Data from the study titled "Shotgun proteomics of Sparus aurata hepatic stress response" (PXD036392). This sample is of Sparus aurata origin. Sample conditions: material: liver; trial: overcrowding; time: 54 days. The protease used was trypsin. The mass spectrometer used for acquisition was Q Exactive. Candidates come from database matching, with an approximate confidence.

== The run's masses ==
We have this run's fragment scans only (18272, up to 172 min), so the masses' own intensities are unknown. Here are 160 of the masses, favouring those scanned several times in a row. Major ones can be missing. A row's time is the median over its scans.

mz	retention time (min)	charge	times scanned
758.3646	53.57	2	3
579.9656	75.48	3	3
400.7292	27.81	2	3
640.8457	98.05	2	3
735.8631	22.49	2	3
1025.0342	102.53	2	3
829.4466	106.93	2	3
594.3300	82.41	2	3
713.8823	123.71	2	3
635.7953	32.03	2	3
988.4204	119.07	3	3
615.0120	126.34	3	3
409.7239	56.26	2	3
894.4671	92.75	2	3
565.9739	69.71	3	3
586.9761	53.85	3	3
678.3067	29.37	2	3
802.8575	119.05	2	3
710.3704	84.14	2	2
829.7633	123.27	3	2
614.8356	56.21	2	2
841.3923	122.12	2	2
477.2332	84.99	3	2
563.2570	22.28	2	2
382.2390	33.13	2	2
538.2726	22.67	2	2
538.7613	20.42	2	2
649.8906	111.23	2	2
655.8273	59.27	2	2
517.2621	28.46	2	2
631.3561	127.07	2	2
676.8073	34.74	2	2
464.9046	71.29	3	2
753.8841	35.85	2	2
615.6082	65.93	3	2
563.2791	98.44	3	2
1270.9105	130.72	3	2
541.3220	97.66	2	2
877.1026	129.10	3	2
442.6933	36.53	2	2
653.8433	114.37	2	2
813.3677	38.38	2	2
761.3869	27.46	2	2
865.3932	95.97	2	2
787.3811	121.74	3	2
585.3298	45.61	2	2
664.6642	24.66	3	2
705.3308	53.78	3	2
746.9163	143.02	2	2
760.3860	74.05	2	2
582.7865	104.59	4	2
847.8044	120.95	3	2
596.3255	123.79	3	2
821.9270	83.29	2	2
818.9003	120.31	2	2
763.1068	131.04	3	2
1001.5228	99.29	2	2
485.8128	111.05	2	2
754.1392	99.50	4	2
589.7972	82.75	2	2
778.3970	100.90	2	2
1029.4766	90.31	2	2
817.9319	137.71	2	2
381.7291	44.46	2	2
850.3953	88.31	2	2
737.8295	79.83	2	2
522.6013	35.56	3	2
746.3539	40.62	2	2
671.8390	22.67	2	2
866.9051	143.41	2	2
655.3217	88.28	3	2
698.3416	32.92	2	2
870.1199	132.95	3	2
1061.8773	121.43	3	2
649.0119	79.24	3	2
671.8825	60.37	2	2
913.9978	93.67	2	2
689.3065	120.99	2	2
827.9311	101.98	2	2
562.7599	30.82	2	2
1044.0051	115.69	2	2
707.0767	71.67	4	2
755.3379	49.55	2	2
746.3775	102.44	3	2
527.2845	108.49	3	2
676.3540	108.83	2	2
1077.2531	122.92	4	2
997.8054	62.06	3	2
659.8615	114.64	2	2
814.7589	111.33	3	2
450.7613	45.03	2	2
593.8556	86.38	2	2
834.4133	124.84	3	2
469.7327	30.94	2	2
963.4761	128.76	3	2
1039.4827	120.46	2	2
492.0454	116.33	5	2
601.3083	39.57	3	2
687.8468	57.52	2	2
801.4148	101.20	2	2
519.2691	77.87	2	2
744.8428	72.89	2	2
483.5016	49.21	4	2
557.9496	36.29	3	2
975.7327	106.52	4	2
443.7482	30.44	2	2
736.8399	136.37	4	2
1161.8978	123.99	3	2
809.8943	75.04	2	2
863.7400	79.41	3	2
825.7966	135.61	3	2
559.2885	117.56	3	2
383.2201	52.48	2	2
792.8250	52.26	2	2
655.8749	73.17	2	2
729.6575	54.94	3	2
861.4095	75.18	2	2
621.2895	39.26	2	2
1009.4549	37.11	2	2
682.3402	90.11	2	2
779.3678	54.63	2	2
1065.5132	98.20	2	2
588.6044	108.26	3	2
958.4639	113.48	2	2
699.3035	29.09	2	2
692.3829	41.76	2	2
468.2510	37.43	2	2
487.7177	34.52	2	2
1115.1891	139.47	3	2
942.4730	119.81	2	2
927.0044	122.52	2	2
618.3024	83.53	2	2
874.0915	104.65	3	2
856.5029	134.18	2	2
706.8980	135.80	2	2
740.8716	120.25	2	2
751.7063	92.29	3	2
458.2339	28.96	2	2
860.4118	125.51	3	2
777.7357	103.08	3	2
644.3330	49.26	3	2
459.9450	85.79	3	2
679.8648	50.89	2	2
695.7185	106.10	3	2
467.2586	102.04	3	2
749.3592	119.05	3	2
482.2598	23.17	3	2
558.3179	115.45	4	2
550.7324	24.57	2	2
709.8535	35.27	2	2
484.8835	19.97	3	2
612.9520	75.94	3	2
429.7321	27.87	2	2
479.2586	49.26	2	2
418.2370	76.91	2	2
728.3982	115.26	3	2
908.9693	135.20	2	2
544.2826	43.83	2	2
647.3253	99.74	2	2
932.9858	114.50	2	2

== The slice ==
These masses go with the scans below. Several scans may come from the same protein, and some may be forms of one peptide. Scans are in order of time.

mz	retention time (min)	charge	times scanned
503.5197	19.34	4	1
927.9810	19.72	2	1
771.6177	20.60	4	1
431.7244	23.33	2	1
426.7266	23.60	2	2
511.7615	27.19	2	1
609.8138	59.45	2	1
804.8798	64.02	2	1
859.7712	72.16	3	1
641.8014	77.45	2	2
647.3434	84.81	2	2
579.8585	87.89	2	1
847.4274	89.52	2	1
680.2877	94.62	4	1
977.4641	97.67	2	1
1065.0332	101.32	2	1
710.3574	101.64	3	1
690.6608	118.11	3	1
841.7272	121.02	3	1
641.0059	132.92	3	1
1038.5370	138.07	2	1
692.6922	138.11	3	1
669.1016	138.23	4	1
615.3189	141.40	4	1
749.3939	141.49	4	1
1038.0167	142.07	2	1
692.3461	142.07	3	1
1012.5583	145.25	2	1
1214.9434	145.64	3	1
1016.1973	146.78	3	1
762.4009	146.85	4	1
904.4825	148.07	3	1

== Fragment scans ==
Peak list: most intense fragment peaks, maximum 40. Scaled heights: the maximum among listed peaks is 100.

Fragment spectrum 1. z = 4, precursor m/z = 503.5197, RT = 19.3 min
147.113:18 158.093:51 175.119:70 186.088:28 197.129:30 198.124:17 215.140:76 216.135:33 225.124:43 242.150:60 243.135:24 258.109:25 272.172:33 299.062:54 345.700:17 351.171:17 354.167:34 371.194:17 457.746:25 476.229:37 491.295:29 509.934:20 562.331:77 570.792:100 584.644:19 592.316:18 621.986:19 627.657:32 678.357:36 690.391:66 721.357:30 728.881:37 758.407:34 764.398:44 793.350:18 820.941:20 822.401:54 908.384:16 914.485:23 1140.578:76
Ions assigned: 175.119 = y1; 491.295 = y4; 562.331 = y5; 690.391 = y6; 345.700 = y6++; 914.485 = y8; 457.746 = y8++; 1140.578 = y10; 570.792 = y10++; 678.357 = y12++; 728.881 = y13++; 764.398 = y14++; 509.934 = y14+++; 820.941 = y15++; 242.150 = b2; 371.194 = b3; 158.093 = y1-NH3; 225.124 = b2-NH3; 354.167 = b3-NH3; 198.124 = internal SK-H2O; 215.140 = internal EL-CO; 216.135 = internal SK; 243.135 = internal EL; 258.109 = internal QE
Best match: LQELATSKPESHQATSKR (99%)
From: Fatty acid synthase (FASN, A0A671VHI1)

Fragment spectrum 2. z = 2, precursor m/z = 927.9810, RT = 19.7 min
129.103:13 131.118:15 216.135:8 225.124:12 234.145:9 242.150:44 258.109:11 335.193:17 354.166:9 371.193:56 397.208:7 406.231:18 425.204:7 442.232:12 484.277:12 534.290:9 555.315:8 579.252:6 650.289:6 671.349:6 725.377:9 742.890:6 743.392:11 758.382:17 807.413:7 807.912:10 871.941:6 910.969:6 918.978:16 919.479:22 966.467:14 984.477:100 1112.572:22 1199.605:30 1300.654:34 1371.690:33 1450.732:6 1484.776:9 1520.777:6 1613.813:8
Compared with scan 1, the neutral mass is about 156.10 Da lighter. Recurring here: that scan's b2 and b3. Shifted by that mass: scan 1's y4 to 335.193 (y3 here), y5 to 406.231 (y4 here), y6 to 534.290 (y5 here), y8 to 758.382 (y7 here), y10 to 984.477 (y9 here).
Ions assigned: 234.145 = y2; 335.193 = y3; 406.231 = y4; 534.290 = y5; 671.349 = y6; 758.382 = y7; 984.477 = y9; 1112.572 = y10; 1199.605 = y11; 1300.654 = y12; 1371.690 = y13; 1484.776 = y14; 742.890 = y14++; 1613.813 = y15; 807.413 = y15++; 242.150 = b2; 371.193 = b3; 484.277 = b4; 555.315 = b5; 743.392 = b7; 725.377 = b13++; 1520.777 = b14; 129.103 = y1-H2O; 216.135 = y2-H2O; 966.467 = y9-H2O; 225.124 = b2-NH3; 354.166 = b3-NH3; 918.978 = precursor-H2O++; 919.479 = precursor-NH3++; 258.109 = internal QE; 442.232 = internal QELA; 579.252 = internal PESHQ; 650.289 = internal PESHQA; 807.912 = y15++ isotope
Best match: LQELATSKPESHQATSK (99%)
From: Fatty acid synthase (FASN, A0A671VHI1)

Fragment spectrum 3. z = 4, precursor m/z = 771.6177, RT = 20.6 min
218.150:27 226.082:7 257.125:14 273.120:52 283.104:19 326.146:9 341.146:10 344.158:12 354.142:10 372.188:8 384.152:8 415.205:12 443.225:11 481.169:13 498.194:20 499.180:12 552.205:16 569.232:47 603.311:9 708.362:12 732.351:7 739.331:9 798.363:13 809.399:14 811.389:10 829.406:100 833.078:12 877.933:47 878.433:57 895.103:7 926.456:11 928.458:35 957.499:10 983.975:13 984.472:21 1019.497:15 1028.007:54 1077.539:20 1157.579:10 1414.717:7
Ions assigned: 218.150 = y2; 603.311 = y6; 732.351 = y7; 829.406 = y8; 415.205 = y8++; 957.499 = y9; 1157.579 = y11; 1414.717 = y13; 877.933 = y16++; 928.458 = y17++; 1028.007 = y19++; 1077.539 = y20++; 809.399 = y23+++; 833.078 = y24+++; 811.389 = y8-H2O; 983.975 = y18-NH3++; 1019.497 = y19-NH3++; 384.152 = b4-H2O; 498.194 = b5-H2O; 499.180 = b5-NH3; 569.232 = b6-H2O; 257.125 = internal NAA; 273.120 = internal SGQ; 341.146 = internal PQD; 344.158 = internal NAAS; 372.188 = internal QDK; 878.433 = y16++ isotope; 984.472 = y18-NH3++ isotope
Best match: ESGQNAASGQVAQTPQDKEEAKPEANAEAK (90%)
From: S100 calcium binding protein U (s100u, A0A671UU33)

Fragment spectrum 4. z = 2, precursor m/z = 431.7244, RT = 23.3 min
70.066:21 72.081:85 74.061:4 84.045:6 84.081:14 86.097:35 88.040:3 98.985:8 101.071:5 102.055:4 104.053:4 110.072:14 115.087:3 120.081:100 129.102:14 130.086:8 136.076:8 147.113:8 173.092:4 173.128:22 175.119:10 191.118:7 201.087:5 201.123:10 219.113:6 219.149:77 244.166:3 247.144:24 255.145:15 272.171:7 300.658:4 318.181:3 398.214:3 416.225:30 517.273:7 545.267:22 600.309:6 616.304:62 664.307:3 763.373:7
Ions assigned: 175.119 = y1; 272.171 = y2; 416.225 = y4; 545.267 = y5; 616.304 = y6; 763.373 = y7; 247.144 = b2; 318.181 = b3; 255.145 = y2-NH3; 398.214 = y4-H2O; 219.149 = a2; 173.092 = internal AE-CO; 191.118 = internal FA-CO; 201.087 = internal AE; 219.113 = internal FA; 70.066 = Imm-P; 72.081 = Imm-V; 84.045 = Imm-E-H2O; 102.055 = Imm-E; 120.081 = Imm-F
Best match: VFAEGSPR (99%)
From: Alpha-aminoadipic semialdehyde synthase, mitochondrial (AASS, A0A671V066)

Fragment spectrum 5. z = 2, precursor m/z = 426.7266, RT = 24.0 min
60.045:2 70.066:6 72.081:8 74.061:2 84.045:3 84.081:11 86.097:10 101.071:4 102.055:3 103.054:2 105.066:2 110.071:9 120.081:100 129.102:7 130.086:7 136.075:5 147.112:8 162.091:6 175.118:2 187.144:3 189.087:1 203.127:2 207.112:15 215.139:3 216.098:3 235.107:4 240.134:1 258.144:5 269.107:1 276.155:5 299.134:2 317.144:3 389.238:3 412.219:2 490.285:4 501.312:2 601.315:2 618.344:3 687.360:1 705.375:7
Ions assigned: 147.112 = y1; 276.155 = y2; 389.238 = y3; 490.285 = y4; 618.344 = y5; 705.375 = y6; 235.107 = b2; 129.102 = y1-H2O; 130.086 = y1-NH3; 258.144 = y2-H2O; 601.315 = y5-NH3; 687.360 = y6-H2O; 207.112 = a2; 187.144 = internal TL-CO; 215.139 = internal TL; 216.098 = internal SQ; 299.134 = internal SQT-H2O; 317.144 = internal SQT; 60.045 = Imm-S; 74.061 = Imm-T; 84.045 = Imm-E-H2O; 84.081 = Imm-K-NH3; 86.097 = Imm-L/I; 101.071 = Imm-Q; 102.055 = Imm-E; 120.081 = Imm-F
Best match: FSQTLEK (99%)
From: Isocitrate dehydrogenase [NADP] (IDH2, A0A671WTN6)

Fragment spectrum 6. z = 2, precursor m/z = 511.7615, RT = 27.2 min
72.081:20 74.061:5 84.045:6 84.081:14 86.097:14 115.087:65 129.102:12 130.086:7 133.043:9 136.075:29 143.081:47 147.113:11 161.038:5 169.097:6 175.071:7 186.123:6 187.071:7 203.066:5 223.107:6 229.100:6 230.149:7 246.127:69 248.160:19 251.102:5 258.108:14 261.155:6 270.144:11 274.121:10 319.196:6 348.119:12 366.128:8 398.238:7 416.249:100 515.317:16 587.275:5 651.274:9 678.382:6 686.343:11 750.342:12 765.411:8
Ions assigned: 147.113 = y1; 248.160 = y2; 319.196 = y3; 416.249 = y4; 515.317 = y5; 678.382 = y6; 765.411 = y7; 143.081 = b2; 258.108 = b3; 129.102 = y1-H2O; 130.086 = y1-NH3; 230.149 = y2-H2O; 398.238 = y4-H2O; 115.087 = a2; 169.097 = internal PA; 175.071 = internal DS-CO; 187.071 = internal AD; 203.066 = internal DS; 223.107 = internal SY-CO; 251.102 = internal SY; 270.144 = internal PAT; 348.119 = internal DSY-H2O; 366.128 = internal DSY; 72.081 = Imm-V; 74.061 = Imm-T; 84.081 = Imm-K-NH3; 136.075 = Imm-Y
Best match: AADSYVPATK (99%)
From: Fatty acid synthase (FASN, A0A671VHI1)

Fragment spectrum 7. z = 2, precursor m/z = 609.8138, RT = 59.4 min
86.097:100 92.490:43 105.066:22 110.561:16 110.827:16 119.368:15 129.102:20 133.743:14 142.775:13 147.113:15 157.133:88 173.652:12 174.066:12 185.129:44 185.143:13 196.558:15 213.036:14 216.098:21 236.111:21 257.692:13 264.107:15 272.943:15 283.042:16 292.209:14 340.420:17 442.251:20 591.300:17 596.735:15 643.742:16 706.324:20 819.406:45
Ions assigned: 147.113 = y1; 591.300 = y5; 706.324 = y6; 819.406 = y7; 185.129 = b2; 129.102 = y1-H2O; 157.133 = a2; 216.098 = internal SQ; 86.097 = Imm-L/I
Best match: ALSQLDDTLDK (99%)
From: glutathione transferase (gstt2, A0A671U3S8)

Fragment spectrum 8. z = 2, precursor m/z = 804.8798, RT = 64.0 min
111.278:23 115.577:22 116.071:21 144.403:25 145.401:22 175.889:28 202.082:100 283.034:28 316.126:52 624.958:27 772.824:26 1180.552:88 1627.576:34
Ions assigned: 1180.552 = y12; 202.082 = b2; 316.126 = b3
Best match: NSNLPEFGDSVSAGSK (60%)
From: Talin 1 (TLN1, A0A671YDV1), if the peptide is right

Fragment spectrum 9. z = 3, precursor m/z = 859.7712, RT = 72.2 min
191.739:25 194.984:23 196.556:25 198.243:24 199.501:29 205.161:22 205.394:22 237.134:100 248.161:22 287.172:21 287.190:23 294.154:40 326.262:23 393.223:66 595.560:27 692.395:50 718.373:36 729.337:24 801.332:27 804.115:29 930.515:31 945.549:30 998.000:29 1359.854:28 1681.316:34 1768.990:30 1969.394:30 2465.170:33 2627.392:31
Ions assigned: 248.161 = y2; 692.395 = y6; 237.134 = b2; 294.154 = b3; 393.223 = b4
Best match: VHGVVSYGPAGMC[+57.0215]NQVTKPTVFTK (60%)
From: Elastase-1-like (LOC115570425, A0A671XNM8), if the peptide is right

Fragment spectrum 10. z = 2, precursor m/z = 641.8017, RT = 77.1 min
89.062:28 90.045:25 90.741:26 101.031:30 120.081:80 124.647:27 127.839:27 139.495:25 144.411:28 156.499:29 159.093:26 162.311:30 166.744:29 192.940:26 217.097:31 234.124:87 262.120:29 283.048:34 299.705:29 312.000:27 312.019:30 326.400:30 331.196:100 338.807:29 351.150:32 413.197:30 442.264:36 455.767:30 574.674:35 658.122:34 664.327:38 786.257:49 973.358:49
Ions assigned: 331.196 = y3; 664.327 = y6; 262.120 = b2; 234.124 = a2; 120.081 = Imm-F
Best match: NFEEVAFDPSK (90%)
From: Protein disulfide-isomerase (P4HB, A0A671TLY7)

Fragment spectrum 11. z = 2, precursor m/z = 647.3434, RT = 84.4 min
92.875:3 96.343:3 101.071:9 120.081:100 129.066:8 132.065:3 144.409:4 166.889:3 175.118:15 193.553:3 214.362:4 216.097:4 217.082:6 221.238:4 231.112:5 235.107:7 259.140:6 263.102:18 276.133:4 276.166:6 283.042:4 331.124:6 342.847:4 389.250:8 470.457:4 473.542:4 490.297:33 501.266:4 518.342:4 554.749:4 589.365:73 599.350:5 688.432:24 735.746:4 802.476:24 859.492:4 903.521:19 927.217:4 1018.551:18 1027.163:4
Ions assigned: 175.118 = y1; 276.166 = y2; 389.250 = y3; 490.297 = y4; 589.365 = y5; 688.432 = y6; 802.476 = y7; 903.521 = y8; 1018.551 = y9; 129.066 = b2; 276.133 = b3; 259.140 = y2-NH3; 501.266 = y9-NH3++; 101.071 = a2; 216.097 = internal TN; 217.082 = internal DT; 235.107 = internal FD-CO; 263.102 = internal FD; 331.124 = internal DTN; 120.081 = Imm-F
Best match: GAFDTNVVTLTR (99%)
From: Fructose-1,6-bisphosphatase 1 (fbp1b, A0A671VE97)

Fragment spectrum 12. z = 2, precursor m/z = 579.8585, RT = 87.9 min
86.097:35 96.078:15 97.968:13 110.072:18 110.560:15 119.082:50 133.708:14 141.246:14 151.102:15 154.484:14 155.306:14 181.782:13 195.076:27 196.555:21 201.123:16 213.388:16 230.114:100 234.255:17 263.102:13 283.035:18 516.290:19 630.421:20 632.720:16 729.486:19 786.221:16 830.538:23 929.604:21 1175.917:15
Ions assigned: 630.421 = y6; 729.486 = y7; 830.538 = y8; 929.604 = y9; 230.114 = b2; 86.097 = Imm-L/I
Best match: TQVTVASVLLK (90%)
From: Alpha-aminoadipic semialdehyde synthase, mitochondrial (AASS, A0A671V066)

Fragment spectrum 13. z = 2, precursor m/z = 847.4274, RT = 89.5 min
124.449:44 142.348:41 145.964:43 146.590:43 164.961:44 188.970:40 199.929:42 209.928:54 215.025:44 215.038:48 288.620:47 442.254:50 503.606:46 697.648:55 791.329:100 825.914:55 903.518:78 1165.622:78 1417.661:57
Ions assigned: 903.518 = y8; 1165.622 = y10; 791.329 = b7
Best match: [+42.0106]-SDRGAFDTNVVTLTR (60%)
From: Fructose-1,6-bisphosphatase 1 (fbp1b, A0A671VE97), if the peptide is right

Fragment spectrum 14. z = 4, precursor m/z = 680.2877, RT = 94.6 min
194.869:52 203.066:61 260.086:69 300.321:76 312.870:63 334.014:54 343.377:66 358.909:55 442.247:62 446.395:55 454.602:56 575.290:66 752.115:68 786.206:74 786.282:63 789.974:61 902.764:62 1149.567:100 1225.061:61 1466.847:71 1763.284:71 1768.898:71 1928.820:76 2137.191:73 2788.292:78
Ions assigned: 1149.567 = y9; 575.290 = y9++; 203.066 = b2; 260.086 = b3
Best match: SDGMYDPMEYENHPELYTSHFR (60%)
From: Alpha-aminoadipic semialdehyde synthase, mitochondrial (AASS, A0A671V066), if the peptide is right

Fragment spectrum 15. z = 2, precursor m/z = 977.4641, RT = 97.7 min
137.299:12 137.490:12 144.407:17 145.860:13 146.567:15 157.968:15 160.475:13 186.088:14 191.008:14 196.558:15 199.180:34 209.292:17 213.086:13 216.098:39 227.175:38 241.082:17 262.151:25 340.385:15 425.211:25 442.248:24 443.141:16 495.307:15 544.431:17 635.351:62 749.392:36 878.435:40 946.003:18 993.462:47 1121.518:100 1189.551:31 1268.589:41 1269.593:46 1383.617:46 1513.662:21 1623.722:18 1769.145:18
Ions assigned: 262.151 = y2; 425.211 = y3; 635.351 = y5; 749.392 = y6; 878.435 = y7; 993.462 = y8; 1121.518 = y10; 1268.589 = y11; 1383.617 = y12; 227.175 = b2; 199.180 = a2; 216.098 = internal SQ; 1269.593 = y11 isotope
Best match: LISQEDFGADENPLYSR (99%)
From: C-type lectin domain family 4 member M-like (LOC115566269, A0A671U7I0)

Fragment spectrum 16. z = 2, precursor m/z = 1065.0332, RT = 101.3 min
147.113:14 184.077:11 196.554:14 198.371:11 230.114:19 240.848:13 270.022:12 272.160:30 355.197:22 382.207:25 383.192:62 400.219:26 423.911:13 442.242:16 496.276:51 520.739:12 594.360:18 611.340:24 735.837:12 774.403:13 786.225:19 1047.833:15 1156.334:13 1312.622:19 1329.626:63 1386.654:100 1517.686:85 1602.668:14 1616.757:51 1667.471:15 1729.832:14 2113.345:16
Ions assigned: 147.113 = y1; 611.340 = y5; 774.403 = y6; 1329.626 = y11; 1386.654 = y12; 1517.686 = y13; 1616.757 = y14; 1729.832 = y15; 230.114 = b2; 400.219 = b4; 382.207 = b4-H2O; 383.192 = b4-NH3; 496.276 = b5-NH3; 594.360 = b6-H2O; 272.160 = internal TGL
Best match: QTGLLVMGPENSQYYTTVK (99%)
From: Peroxisomal sarcosine oxidase (PIPOX, A0A671X410)

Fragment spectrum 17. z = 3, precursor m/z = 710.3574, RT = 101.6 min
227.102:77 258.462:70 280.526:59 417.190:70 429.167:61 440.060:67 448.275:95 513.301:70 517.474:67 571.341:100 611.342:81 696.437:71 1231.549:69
Ions assigned: 448.275 = y4; 611.342 = y5; 513.301 = b5
Best match: QTGLLVMGPENSQYYTTVK (60%)
From: Peroxisomal sarcosine oxidase (PIPOX, A0A671X410), if the peptide is right

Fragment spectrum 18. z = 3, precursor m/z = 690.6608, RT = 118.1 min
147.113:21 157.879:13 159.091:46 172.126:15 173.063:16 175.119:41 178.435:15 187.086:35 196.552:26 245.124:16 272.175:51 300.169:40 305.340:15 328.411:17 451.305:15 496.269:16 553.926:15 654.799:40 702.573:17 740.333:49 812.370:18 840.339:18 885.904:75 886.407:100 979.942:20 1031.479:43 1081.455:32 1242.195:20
Ions assigned: 175.119 = y1; 740.333 = y5; 1081.455 = y8; 654.799 = y10++; 812.370 = y13++; 885.904 = y14++; 300.169 = b2; 245.124 = y2-NH3; 272.175 = a2; 159.091 = Imm-W; 886.407 = y14++ isotope
Best match: LWFTVDRAPEDWEYSR (90%)
From: NADH-cytochrome b5 reductase (CYB5R3, A0A671XFI9)

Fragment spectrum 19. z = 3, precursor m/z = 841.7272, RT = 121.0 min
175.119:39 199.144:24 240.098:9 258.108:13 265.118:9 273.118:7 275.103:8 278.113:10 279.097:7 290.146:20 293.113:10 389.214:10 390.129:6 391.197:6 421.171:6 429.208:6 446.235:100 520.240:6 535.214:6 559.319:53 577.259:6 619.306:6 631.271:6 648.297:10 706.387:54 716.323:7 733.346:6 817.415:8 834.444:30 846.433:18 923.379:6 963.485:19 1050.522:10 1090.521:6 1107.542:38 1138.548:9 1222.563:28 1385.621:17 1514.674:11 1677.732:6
Ions assigned: 175.119 = y1; 290.146 = y2; 389.214 = y3; 446.235 = y4; 559.319 = y5; 706.387 = y6; 834.444 = y7; 963.485 = y8; 1050.522 = y9; 1107.542 = y10; 1222.563 = y11; 1385.621 = y12; 1514.674 = y13; 1677.732 = y14; 199.144 = b2; 619.306 = b6; 733.346 = b7; 846.433 = b8; 1138.548 = b10; 273.118 = y2-NH3; 429.208 = y4-NH3; 817.415 = y7-NH3; 1090.521 = y10-NH3; 716.323 = b7-NH3; 240.098 = internal EQ-H2O; 258.108 = internal EQ; 265.118 = internal EY-CO; 275.103 = internal EY-H2O; 278.113 = internal YN; 279.097 = internal YD; 293.113 = internal EY; 391.197 = internal YNL; 421.171 = internal AGEY; 520.240 = internal EYNL
Best match: VVAGEYNLYEYDGSEQFIGVDR (99%)
From: Elastase-1-like (LOC115570425, A0A671XNM8)

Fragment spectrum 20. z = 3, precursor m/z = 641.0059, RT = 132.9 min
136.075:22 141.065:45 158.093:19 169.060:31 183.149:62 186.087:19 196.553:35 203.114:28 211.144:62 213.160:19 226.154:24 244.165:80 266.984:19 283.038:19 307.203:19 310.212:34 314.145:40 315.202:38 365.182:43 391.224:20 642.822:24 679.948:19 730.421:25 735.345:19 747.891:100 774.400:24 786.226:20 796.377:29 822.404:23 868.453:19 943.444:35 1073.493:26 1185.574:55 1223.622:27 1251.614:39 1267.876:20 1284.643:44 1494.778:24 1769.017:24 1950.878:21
Ions assigned: 244.165 = y2; 315.202 = y3; 796.377 = y7; 943.444 = y8; 1185.574 = y10; 1284.643 = y11; 642.822 = y11++; 1494.778 = y13; 747.891 = y13++; 186.087 = b2; 314.145 = b3; 226.154 = y2-H2O; 169.060 = b2-NH3; 158.093 = a2; 183.149 = internal LP-CO; 211.144 = internal LP; 213.160 = internal LV; 310.212 = internal PLV
Best match: ANQLPLVIEFTEQTAPK and a sodium ion in place of a proton (+21.982 Da), position not fixed by the fragments (90%)
From: Protein disulfide-isomerase (P4HB, A0A671TLY7)

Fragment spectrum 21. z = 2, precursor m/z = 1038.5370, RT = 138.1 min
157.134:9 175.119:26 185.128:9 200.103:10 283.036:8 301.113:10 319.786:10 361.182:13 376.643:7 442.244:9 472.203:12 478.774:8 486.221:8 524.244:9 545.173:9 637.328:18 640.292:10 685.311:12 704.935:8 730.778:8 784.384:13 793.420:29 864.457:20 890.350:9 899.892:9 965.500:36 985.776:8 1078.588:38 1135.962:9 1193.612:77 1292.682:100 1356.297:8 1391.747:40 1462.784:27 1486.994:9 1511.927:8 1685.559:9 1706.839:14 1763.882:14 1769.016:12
Ions assigned: 175.119 = y1; 361.182 = y3; 524.244 = y4; 637.328 = y5; 793.420 = y7; 864.457 = y8; 965.500 = y9; 1078.588 = y10; 1193.612 = y11; 1292.682 = y12; 1391.747 = y13; 1462.784 = y14; 1706.839 = y16; 1763.882 = y17; 185.128 = b2; 685.311 = b7; 784.384 = b8; 157.134 = a2; 200.103 = internal AQ; 301.113 = internal QGD
Best match: LAQGDEAVVDITAGVLYADR (99%)
From: Peroxisomal sarcosine oxidase (PIPOX, A0A671X410)

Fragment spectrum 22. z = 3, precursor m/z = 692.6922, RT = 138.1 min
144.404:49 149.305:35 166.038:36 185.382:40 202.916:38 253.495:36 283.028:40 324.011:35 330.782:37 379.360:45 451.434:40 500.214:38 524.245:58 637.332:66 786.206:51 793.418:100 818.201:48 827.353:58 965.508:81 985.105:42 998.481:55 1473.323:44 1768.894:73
Same neutral mass as scan 21, at another charge and at about the same time. Shared peaks include scan 21's y4, y5, y7 and y9.
Ions assigned: 524.245 = y4; 637.332 = y5; 793.418 = y7; 965.508 = y9; 998.481 = b10
Best match: LAQGDEAVVDITAGVLYADR (90%)
From: Peroxisomal sarcosine oxidase (PIPOX, A0A671X410)

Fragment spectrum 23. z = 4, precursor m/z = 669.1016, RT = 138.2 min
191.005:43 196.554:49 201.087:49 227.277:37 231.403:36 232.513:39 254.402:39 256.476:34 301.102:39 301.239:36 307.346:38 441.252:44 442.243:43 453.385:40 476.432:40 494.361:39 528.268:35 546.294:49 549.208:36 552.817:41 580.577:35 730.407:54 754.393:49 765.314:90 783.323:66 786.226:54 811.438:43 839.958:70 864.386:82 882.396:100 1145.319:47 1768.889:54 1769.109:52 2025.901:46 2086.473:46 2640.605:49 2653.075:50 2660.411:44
Ions assigned: 730.407 = y7; 811.438 = y16++; 839.958 = y17++; 783.323 = b7; 882.396 = b8; 765.314 = b7-H2O; 864.386 = b8-H2O
Best match: TNDDHVTVIGAGVTLHEALAAAEQLK (60%)
From: Transketolase (TKT, A0A671VZ43), if the peptide is right

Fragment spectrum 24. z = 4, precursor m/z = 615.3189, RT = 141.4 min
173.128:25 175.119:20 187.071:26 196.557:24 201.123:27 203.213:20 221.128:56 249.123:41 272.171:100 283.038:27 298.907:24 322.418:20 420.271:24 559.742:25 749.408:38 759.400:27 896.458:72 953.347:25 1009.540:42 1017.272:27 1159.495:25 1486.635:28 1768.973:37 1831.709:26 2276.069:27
Ions assigned: 175.119 = y1; 272.171 = y2; 759.400 = y7; 896.458 = y8; 1009.540 = y9; 249.123 = b2; 221.128 = a2; 173.128 = internal SI-CO; 187.071 = internal EG; 201.123 = internal SI
Best match: TFLEGEGVESISSIIHSSLAEPR (90%)
From: Fatty acid synthase (FASN, A0A671VHI1)

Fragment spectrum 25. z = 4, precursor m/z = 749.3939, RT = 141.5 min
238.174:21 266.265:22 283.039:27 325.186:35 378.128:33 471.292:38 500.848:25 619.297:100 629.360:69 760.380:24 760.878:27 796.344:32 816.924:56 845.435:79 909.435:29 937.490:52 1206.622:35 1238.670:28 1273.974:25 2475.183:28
Ions assigned: 471.292 = y4; 629.360 = y6; 845.435 = y8; 1238.670 = b11; 816.924 = b14++; 937.490 = b16++; 325.186 = internal PNL
Best match: ILETDHFALVVHEQIQYLTDGTPNLK (60%)
From: Cystathionine beta-synthase (CBS, A0A671XCW5), if the peptide is right

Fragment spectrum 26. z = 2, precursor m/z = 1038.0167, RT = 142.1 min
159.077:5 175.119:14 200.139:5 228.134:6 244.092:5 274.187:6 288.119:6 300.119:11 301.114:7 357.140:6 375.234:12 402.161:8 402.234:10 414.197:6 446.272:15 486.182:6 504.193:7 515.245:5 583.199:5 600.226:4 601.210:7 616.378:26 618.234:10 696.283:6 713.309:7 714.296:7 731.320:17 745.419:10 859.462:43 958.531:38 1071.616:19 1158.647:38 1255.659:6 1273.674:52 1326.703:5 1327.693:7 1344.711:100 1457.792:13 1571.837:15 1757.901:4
Ions assigned: 175.119 = y1; 274.187 = y2; 375.234 = y3; 446.272 = y4; 616.378 = y6; 745.419 = y7; 859.462 = y8; 958.531 = y9; 1071.616 = y10; 1158.647 = y11; 1273.674 = y12; 1344.711 = y13; 1457.792 = y14; 1571.837 = y15; 1757.901 = y17; 504.193 = b5; 618.234 = b6; 731.320 = b7; 1255.659 = y12-H2O; 1326.703 = y13-H2O; 1327.693 = y13-NH3; 300.119 = b3-H2O; 357.140 = b4-H2O; 486.182 = b5-H2O; 600.226 = b6-H2O; 601.210 = b6-NH3; 713.309 = b7-H2O; 714.296 = b7-NH3; 159.077 = internal TG; 200.139 = internal NI-CO; 228.134 = internal NI; 244.092 = internal EN; 288.119 = internal TGE; 301.114 = internal GEN; 402.161 = internal TGEN; 414.197 = internal GENI
Best match: DTTGENIADSLVNEGLATVR (99%)
From: Staphylococcal nuclease domain-containing protein (SND1, A0A671Z3A8)

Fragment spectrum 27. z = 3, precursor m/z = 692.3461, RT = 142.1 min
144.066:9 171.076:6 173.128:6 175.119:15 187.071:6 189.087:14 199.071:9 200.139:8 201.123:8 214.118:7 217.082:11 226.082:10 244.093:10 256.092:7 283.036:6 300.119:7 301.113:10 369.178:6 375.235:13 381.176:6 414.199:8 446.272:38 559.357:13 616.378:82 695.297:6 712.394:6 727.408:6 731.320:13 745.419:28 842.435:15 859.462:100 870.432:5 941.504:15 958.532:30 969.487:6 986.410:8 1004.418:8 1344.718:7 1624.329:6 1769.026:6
Same neutral mass as scan 26, at another charge and at about the same time. Recurring here: scan 26's y1, y3, y4, y6, y7, y8, y9 and y13.
Ions assigned: 175.119 = y1; 375.235 = y3; 446.272 = y4; 559.357 = y5; 616.378 = y6; 745.419 = y7; 859.462 = y8; 958.532 = y9; 1344.718 = y13; 217.082 = b2; 731.320 = b7; 1004.418 = b10; 727.408 = y7-H2O; 842.435 = y8-NH3; 941.504 = y9-NH3; 199.071 = b2-H2O; 300.119 = b3-H2O; 986.410 = b10-H2O; 189.087 = a2; 173.128 = internal SL-CO; 187.071 = internal GE; 201.123 = internal SL; 214.118 = internal VN; 226.082 = internal EN-H2O; 244.093 = internal EN; 301.113 = internal GEN; 414.199 = internal GENI
Best match: DTTGENIADSLVNEGLATVR (99%)
From: Staphylococcal nuclease domain-containing protein (SND1, A0A671Z3A8)

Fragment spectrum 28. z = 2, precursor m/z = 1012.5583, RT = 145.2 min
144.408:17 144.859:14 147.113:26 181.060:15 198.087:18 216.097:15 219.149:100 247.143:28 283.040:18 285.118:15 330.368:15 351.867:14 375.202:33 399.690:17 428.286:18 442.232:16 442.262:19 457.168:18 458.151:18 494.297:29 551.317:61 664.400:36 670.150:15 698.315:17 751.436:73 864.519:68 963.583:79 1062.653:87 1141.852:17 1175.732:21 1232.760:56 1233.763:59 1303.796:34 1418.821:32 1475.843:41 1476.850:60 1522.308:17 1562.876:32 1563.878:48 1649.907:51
Ions assigned: 147.113 = y1; 494.297 = y4; 551.317 = y5; 664.400 = y6; 751.436 = y7; 864.519 = y8; 963.583 = y9; 1062.653 = y10; 1175.732 = y11; 1232.760 = y12; 1303.796 = y13; 1418.821 = y14; 1475.843 = y15; 1562.876 = y16; 1649.907 = y17; 247.143 = b2; 375.202 = b3; 219.149 = a2; 198.087 = internal QS-H2O; 216.097 = internal QS; 1233.763 = y12 isotope; 1476.850 = y15 isotope; 1563.878 = y16 isotope
Best match: FVQSSGDAGIVVLSLGSFIK (99%)
From: UDP-glucuronosyltransferase (LOC115582280, A0A671U416)

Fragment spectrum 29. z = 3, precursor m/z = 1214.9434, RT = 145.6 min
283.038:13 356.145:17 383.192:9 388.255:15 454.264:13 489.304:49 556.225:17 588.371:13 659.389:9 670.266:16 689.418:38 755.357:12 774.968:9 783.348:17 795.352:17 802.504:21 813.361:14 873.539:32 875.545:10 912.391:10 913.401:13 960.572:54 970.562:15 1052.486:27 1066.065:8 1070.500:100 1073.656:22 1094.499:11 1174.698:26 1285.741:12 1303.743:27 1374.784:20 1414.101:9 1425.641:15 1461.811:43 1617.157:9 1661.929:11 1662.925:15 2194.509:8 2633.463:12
Ions assigned: 388.255 = y3; 489.304 = y4; 588.371 = y5; 689.418 = y6; 802.504 = y7; 873.539 = y8; 960.572 = y9; 1073.656 = y10; 1174.698 = y11; 1303.743 = y12; 1374.784 = y13; 1461.811 = y14; 1661.929 = y16; 454.264 = b4; 755.357 = b7; 1070.500 = b10; 1425.641 = b13; 813.361 = b15++; 1285.741 = y12-H2O; 1052.486 = b10-H2O; 356.145 = internal PEE; 383.192 = internal EPVG; 556.225 = internal PEEAE; 670.266 = internal PEEAEN; 1662.925 = y16 isotope
Best match: KEPVGEDESVPEEAENLESLSAETLSALTVTQIK (99%)
From: Serine--tRNA ligase, cytoplasmic (SARS1, A0A671UBC4)

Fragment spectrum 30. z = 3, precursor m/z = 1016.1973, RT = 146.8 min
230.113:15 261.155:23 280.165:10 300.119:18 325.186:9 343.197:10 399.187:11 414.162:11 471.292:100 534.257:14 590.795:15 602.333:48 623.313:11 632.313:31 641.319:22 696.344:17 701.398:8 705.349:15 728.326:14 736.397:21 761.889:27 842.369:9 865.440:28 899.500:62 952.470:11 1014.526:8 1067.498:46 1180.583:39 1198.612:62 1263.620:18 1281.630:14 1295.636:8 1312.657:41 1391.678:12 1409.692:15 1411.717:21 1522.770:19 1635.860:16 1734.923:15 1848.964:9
Ions assigned: 261.155 = y2; 471.292 = y4; 602.333 = y5; 701.398 = y6; 899.500 = y8; 1014.526 = y9; 1198.612 = y11; 1312.657 = y12; 1411.717 = y13; 623.313 = b6; 736.397 = b7; 865.440 = b8; 952.470 = b9; 1067.498 = b10; 534.257 = b10++; 1180.583 = b11; 590.795 = b11++; 1281.630 = b12; 641.319 = b12++; 1409.692 = b13; 705.349 = b13++; 1522.770 = b14; 761.889 = b14++; 1635.860 = b15; 1734.923 = b16; 1848.964 = b17; 1295.636 = y12-NH3; 1263.620 = b12-H2O; 632.313 = b12-H2O++; 1391.678 = b13-H2O; 696.344 = b13-H2O++; 230.113 = internal TQ; 300.119 = internal PSD; 325.186 = internal PLN; 343.197 = internal LTQ; 414.162 = internal NPSD
Best match: DGIHSLLESDLTQLLVNPSDPTVMPLNK (99%)
From: Fatty acid synthase (FASN, A0A671VHI1)

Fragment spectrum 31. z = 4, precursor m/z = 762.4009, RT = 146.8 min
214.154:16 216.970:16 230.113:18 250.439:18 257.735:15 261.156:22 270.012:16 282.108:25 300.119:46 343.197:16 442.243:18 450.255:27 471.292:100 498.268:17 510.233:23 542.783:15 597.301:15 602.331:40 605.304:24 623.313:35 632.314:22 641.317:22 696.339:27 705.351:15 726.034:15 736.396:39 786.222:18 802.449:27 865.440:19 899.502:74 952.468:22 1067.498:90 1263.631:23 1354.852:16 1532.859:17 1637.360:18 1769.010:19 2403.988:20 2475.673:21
The same neutral mass as scan 30, in a different charge state and at about the same time. Shared peaks include scan 30's b9, b10, b12++, b13++, y2, y4, y5 and y8.
Ions assigned: 261.156 = y2; 471.292 = y4; 602.331 = y5; 802.449 = y7; 899.502 = y8; 450.255 = y8++; 510.233 = b5; 623.313 = b6; 736.396 = b7; 865.440 = b8; 952.468 = b9; 1067.498 = b10; 641.317 = b12++; 705.351 = b13++; 605.304 = b6-H2O; 1263.631 = b12-H2O; 632.314 = b12-H2O++; 696.339 = b13-H2O++; 230.113 = internal TQ; 282.108 = internal PSD-H2O; 300.119 = internal PSD; 343.197 = internal LTQ
Best match: DGIHSLLESDLTQLLVNPSDPTVMPLNK (90%)
From: Fatty acid synthase (FASN, A0A671VHI1)

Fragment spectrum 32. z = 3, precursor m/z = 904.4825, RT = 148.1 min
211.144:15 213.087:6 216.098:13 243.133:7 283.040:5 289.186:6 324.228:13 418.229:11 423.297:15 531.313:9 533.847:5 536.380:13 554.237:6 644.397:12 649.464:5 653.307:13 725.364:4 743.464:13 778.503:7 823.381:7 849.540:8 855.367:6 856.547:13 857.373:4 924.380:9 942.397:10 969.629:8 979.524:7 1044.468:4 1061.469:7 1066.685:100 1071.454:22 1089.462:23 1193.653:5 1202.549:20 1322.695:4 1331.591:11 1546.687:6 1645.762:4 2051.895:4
Ions assigned: 289.186 = y3; 418.229 = y4; 531.313 = y5; 644.397 = y6; 743.464 = y7; 856.547 = y8; 969.629 = y9; 1066.685 = y10; 533.847 = y10++; 554.237 = b5; 653.307 = b6; 855.367 = b8; 942.397 = b9; 1089.462 = b10; 1202.549 = b11; 1331.591 = b12; 1546.687 = b14; 1645.762 = b15; 823.381 = b15++; 924.380 = b9-H2O; 1071.454 = b10-H2O; 1061.469 = a10; 211.144 = internal PL; 216.098 = internal TN; 243.133 = internal LE; 324.228 = internal PLL; 423.297 = internal VPLL; 536.380 = internal PLLVL; 649.464 = internal PLLVLI
Best match: AVMDHVSDSFLETNVPLLVLIEAAK (99%)
From: Catenin alpha-1 (ctnna1, A0A671TZE5)

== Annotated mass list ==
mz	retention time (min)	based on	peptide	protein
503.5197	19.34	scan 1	LQELATSKPESHQATSKR	FASN
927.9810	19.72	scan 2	LQELATSKPESHQATSK	FASN
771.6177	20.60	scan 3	ESGQNAASGQVAQTPQDKEEAKPEANAEAK	s100u
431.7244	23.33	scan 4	VFAEGSPR	AASS
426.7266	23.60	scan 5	FSQTLEK	IDH2
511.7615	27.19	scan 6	AADSYVPATK	FASN
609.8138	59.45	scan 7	ALSQLDDTLDK	gstt2
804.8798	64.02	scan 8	NSNLPEFGDSVSAGSK (uncertain)	TLN1, if the peptide is right
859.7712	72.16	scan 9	VHGVVSYGPAGMC[+57.0215]NQVTKPTVFTK (uncertain)	Elastase-1-like (A0A671XNM8), if the peptide is right
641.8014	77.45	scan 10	NFEEVAFDPSK	P4HB
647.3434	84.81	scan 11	GAFDTNVVTLTR	fbp1b
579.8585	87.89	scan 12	TQVTVASVLLK	AASS
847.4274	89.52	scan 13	[+42.0106]-SDRGAFDTNVVTLTR (uncertain)	fbp1b, if the peptide is right
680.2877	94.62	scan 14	SDGMYDPMEYENHPELYTSHFR (uncertain)	AASS, if the peptide is right
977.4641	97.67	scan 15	LISQEDFGADENPLYSR	C-type lectin domain family 4 member M-like (A0A671U7I0)
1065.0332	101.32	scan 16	QTGLLVMGPENSQYYTTVK	PIPOX
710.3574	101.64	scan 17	QTGLLVMGPENSQYYTTVK (uncertain)	PIPOX, if the peptide is right
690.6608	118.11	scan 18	LWFTVDRAPEDWEYSR	CYB5R3
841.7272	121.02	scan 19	VVAGEYNLYEYDGSEQFIGVDR	Elastase-1-like (A0A671XNM8)
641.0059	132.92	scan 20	ANQLPLVIEFTEQTAPK plus a sodium ion in place of a proton (+21.982 Da), site not determined	P4HB
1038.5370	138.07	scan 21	LAQGDEAVVDITAGVLYADR	PIPOX
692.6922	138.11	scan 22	LAQGDEAVVDITAGVLYADR	PIPOX
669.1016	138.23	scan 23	TNDDHVTVIGAGVTLHEALAAAEQLK (uncertain)	TKT, if the peptide is right
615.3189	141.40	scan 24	TFLEGEGVESISSIIHSSLAEPR	FASN
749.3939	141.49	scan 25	ILETDHFALVVHEQIQYLTDGTPNLK (uncertain)	CBS, if the peptide is right
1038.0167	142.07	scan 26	DTTGENIADSLVNEGLATVR	SND1
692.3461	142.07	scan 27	DTTGENIADSLVNEGLATVR	SND1
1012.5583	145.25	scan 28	FVQSSGDAGIVVLSLGSFIK	UDP-glucuronosyltransferase (A0A671U416)
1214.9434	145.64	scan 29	KEPVGEDESVPEEAENLESLSAETLSALTVTQIK	SARS1
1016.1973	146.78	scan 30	DGIHSLLESDLTQLLVNPSDPTVMPLNK	FASN
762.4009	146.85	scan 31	DGIHSLLESDLTQLLVNPSDPTVMPLNK	FASN
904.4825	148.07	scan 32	AVMDHVSDSFLETNVPLLVLIEAAK	ctnna1

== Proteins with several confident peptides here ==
- Scans 1, 2, 6, 24, 30 and 31: 5 peptides of Fatty acid synthase (FASN, A0A671VHI1). These scans cover residues 2196-2241, 2431-2440 and 2485-2507 of its 2513 residues.
- Scans 4 and 12: 2 peptides of Alpha-aminoadipic semialdehyde synthase, mitochondrial (AASS, A0A671V066). These scans cover residues 340-347 and 508-518 of its 930 residues. Scan 14 may belong here too.
- Scans 10 and 20: 2 peptides of Protein disulfide-isomerase (P4HB, A0A671TLY7). These scans cover residues 229-245 and 374-384 of its 513 residues.
- Scans 16, 21 and 22: 2 peptides of Peroxisomal sarcosine oxidase (PIPOX, A0A671X410). These scans cover residues 89-107 and 134-153 of its 389 residues. Scan 17 may belong here too.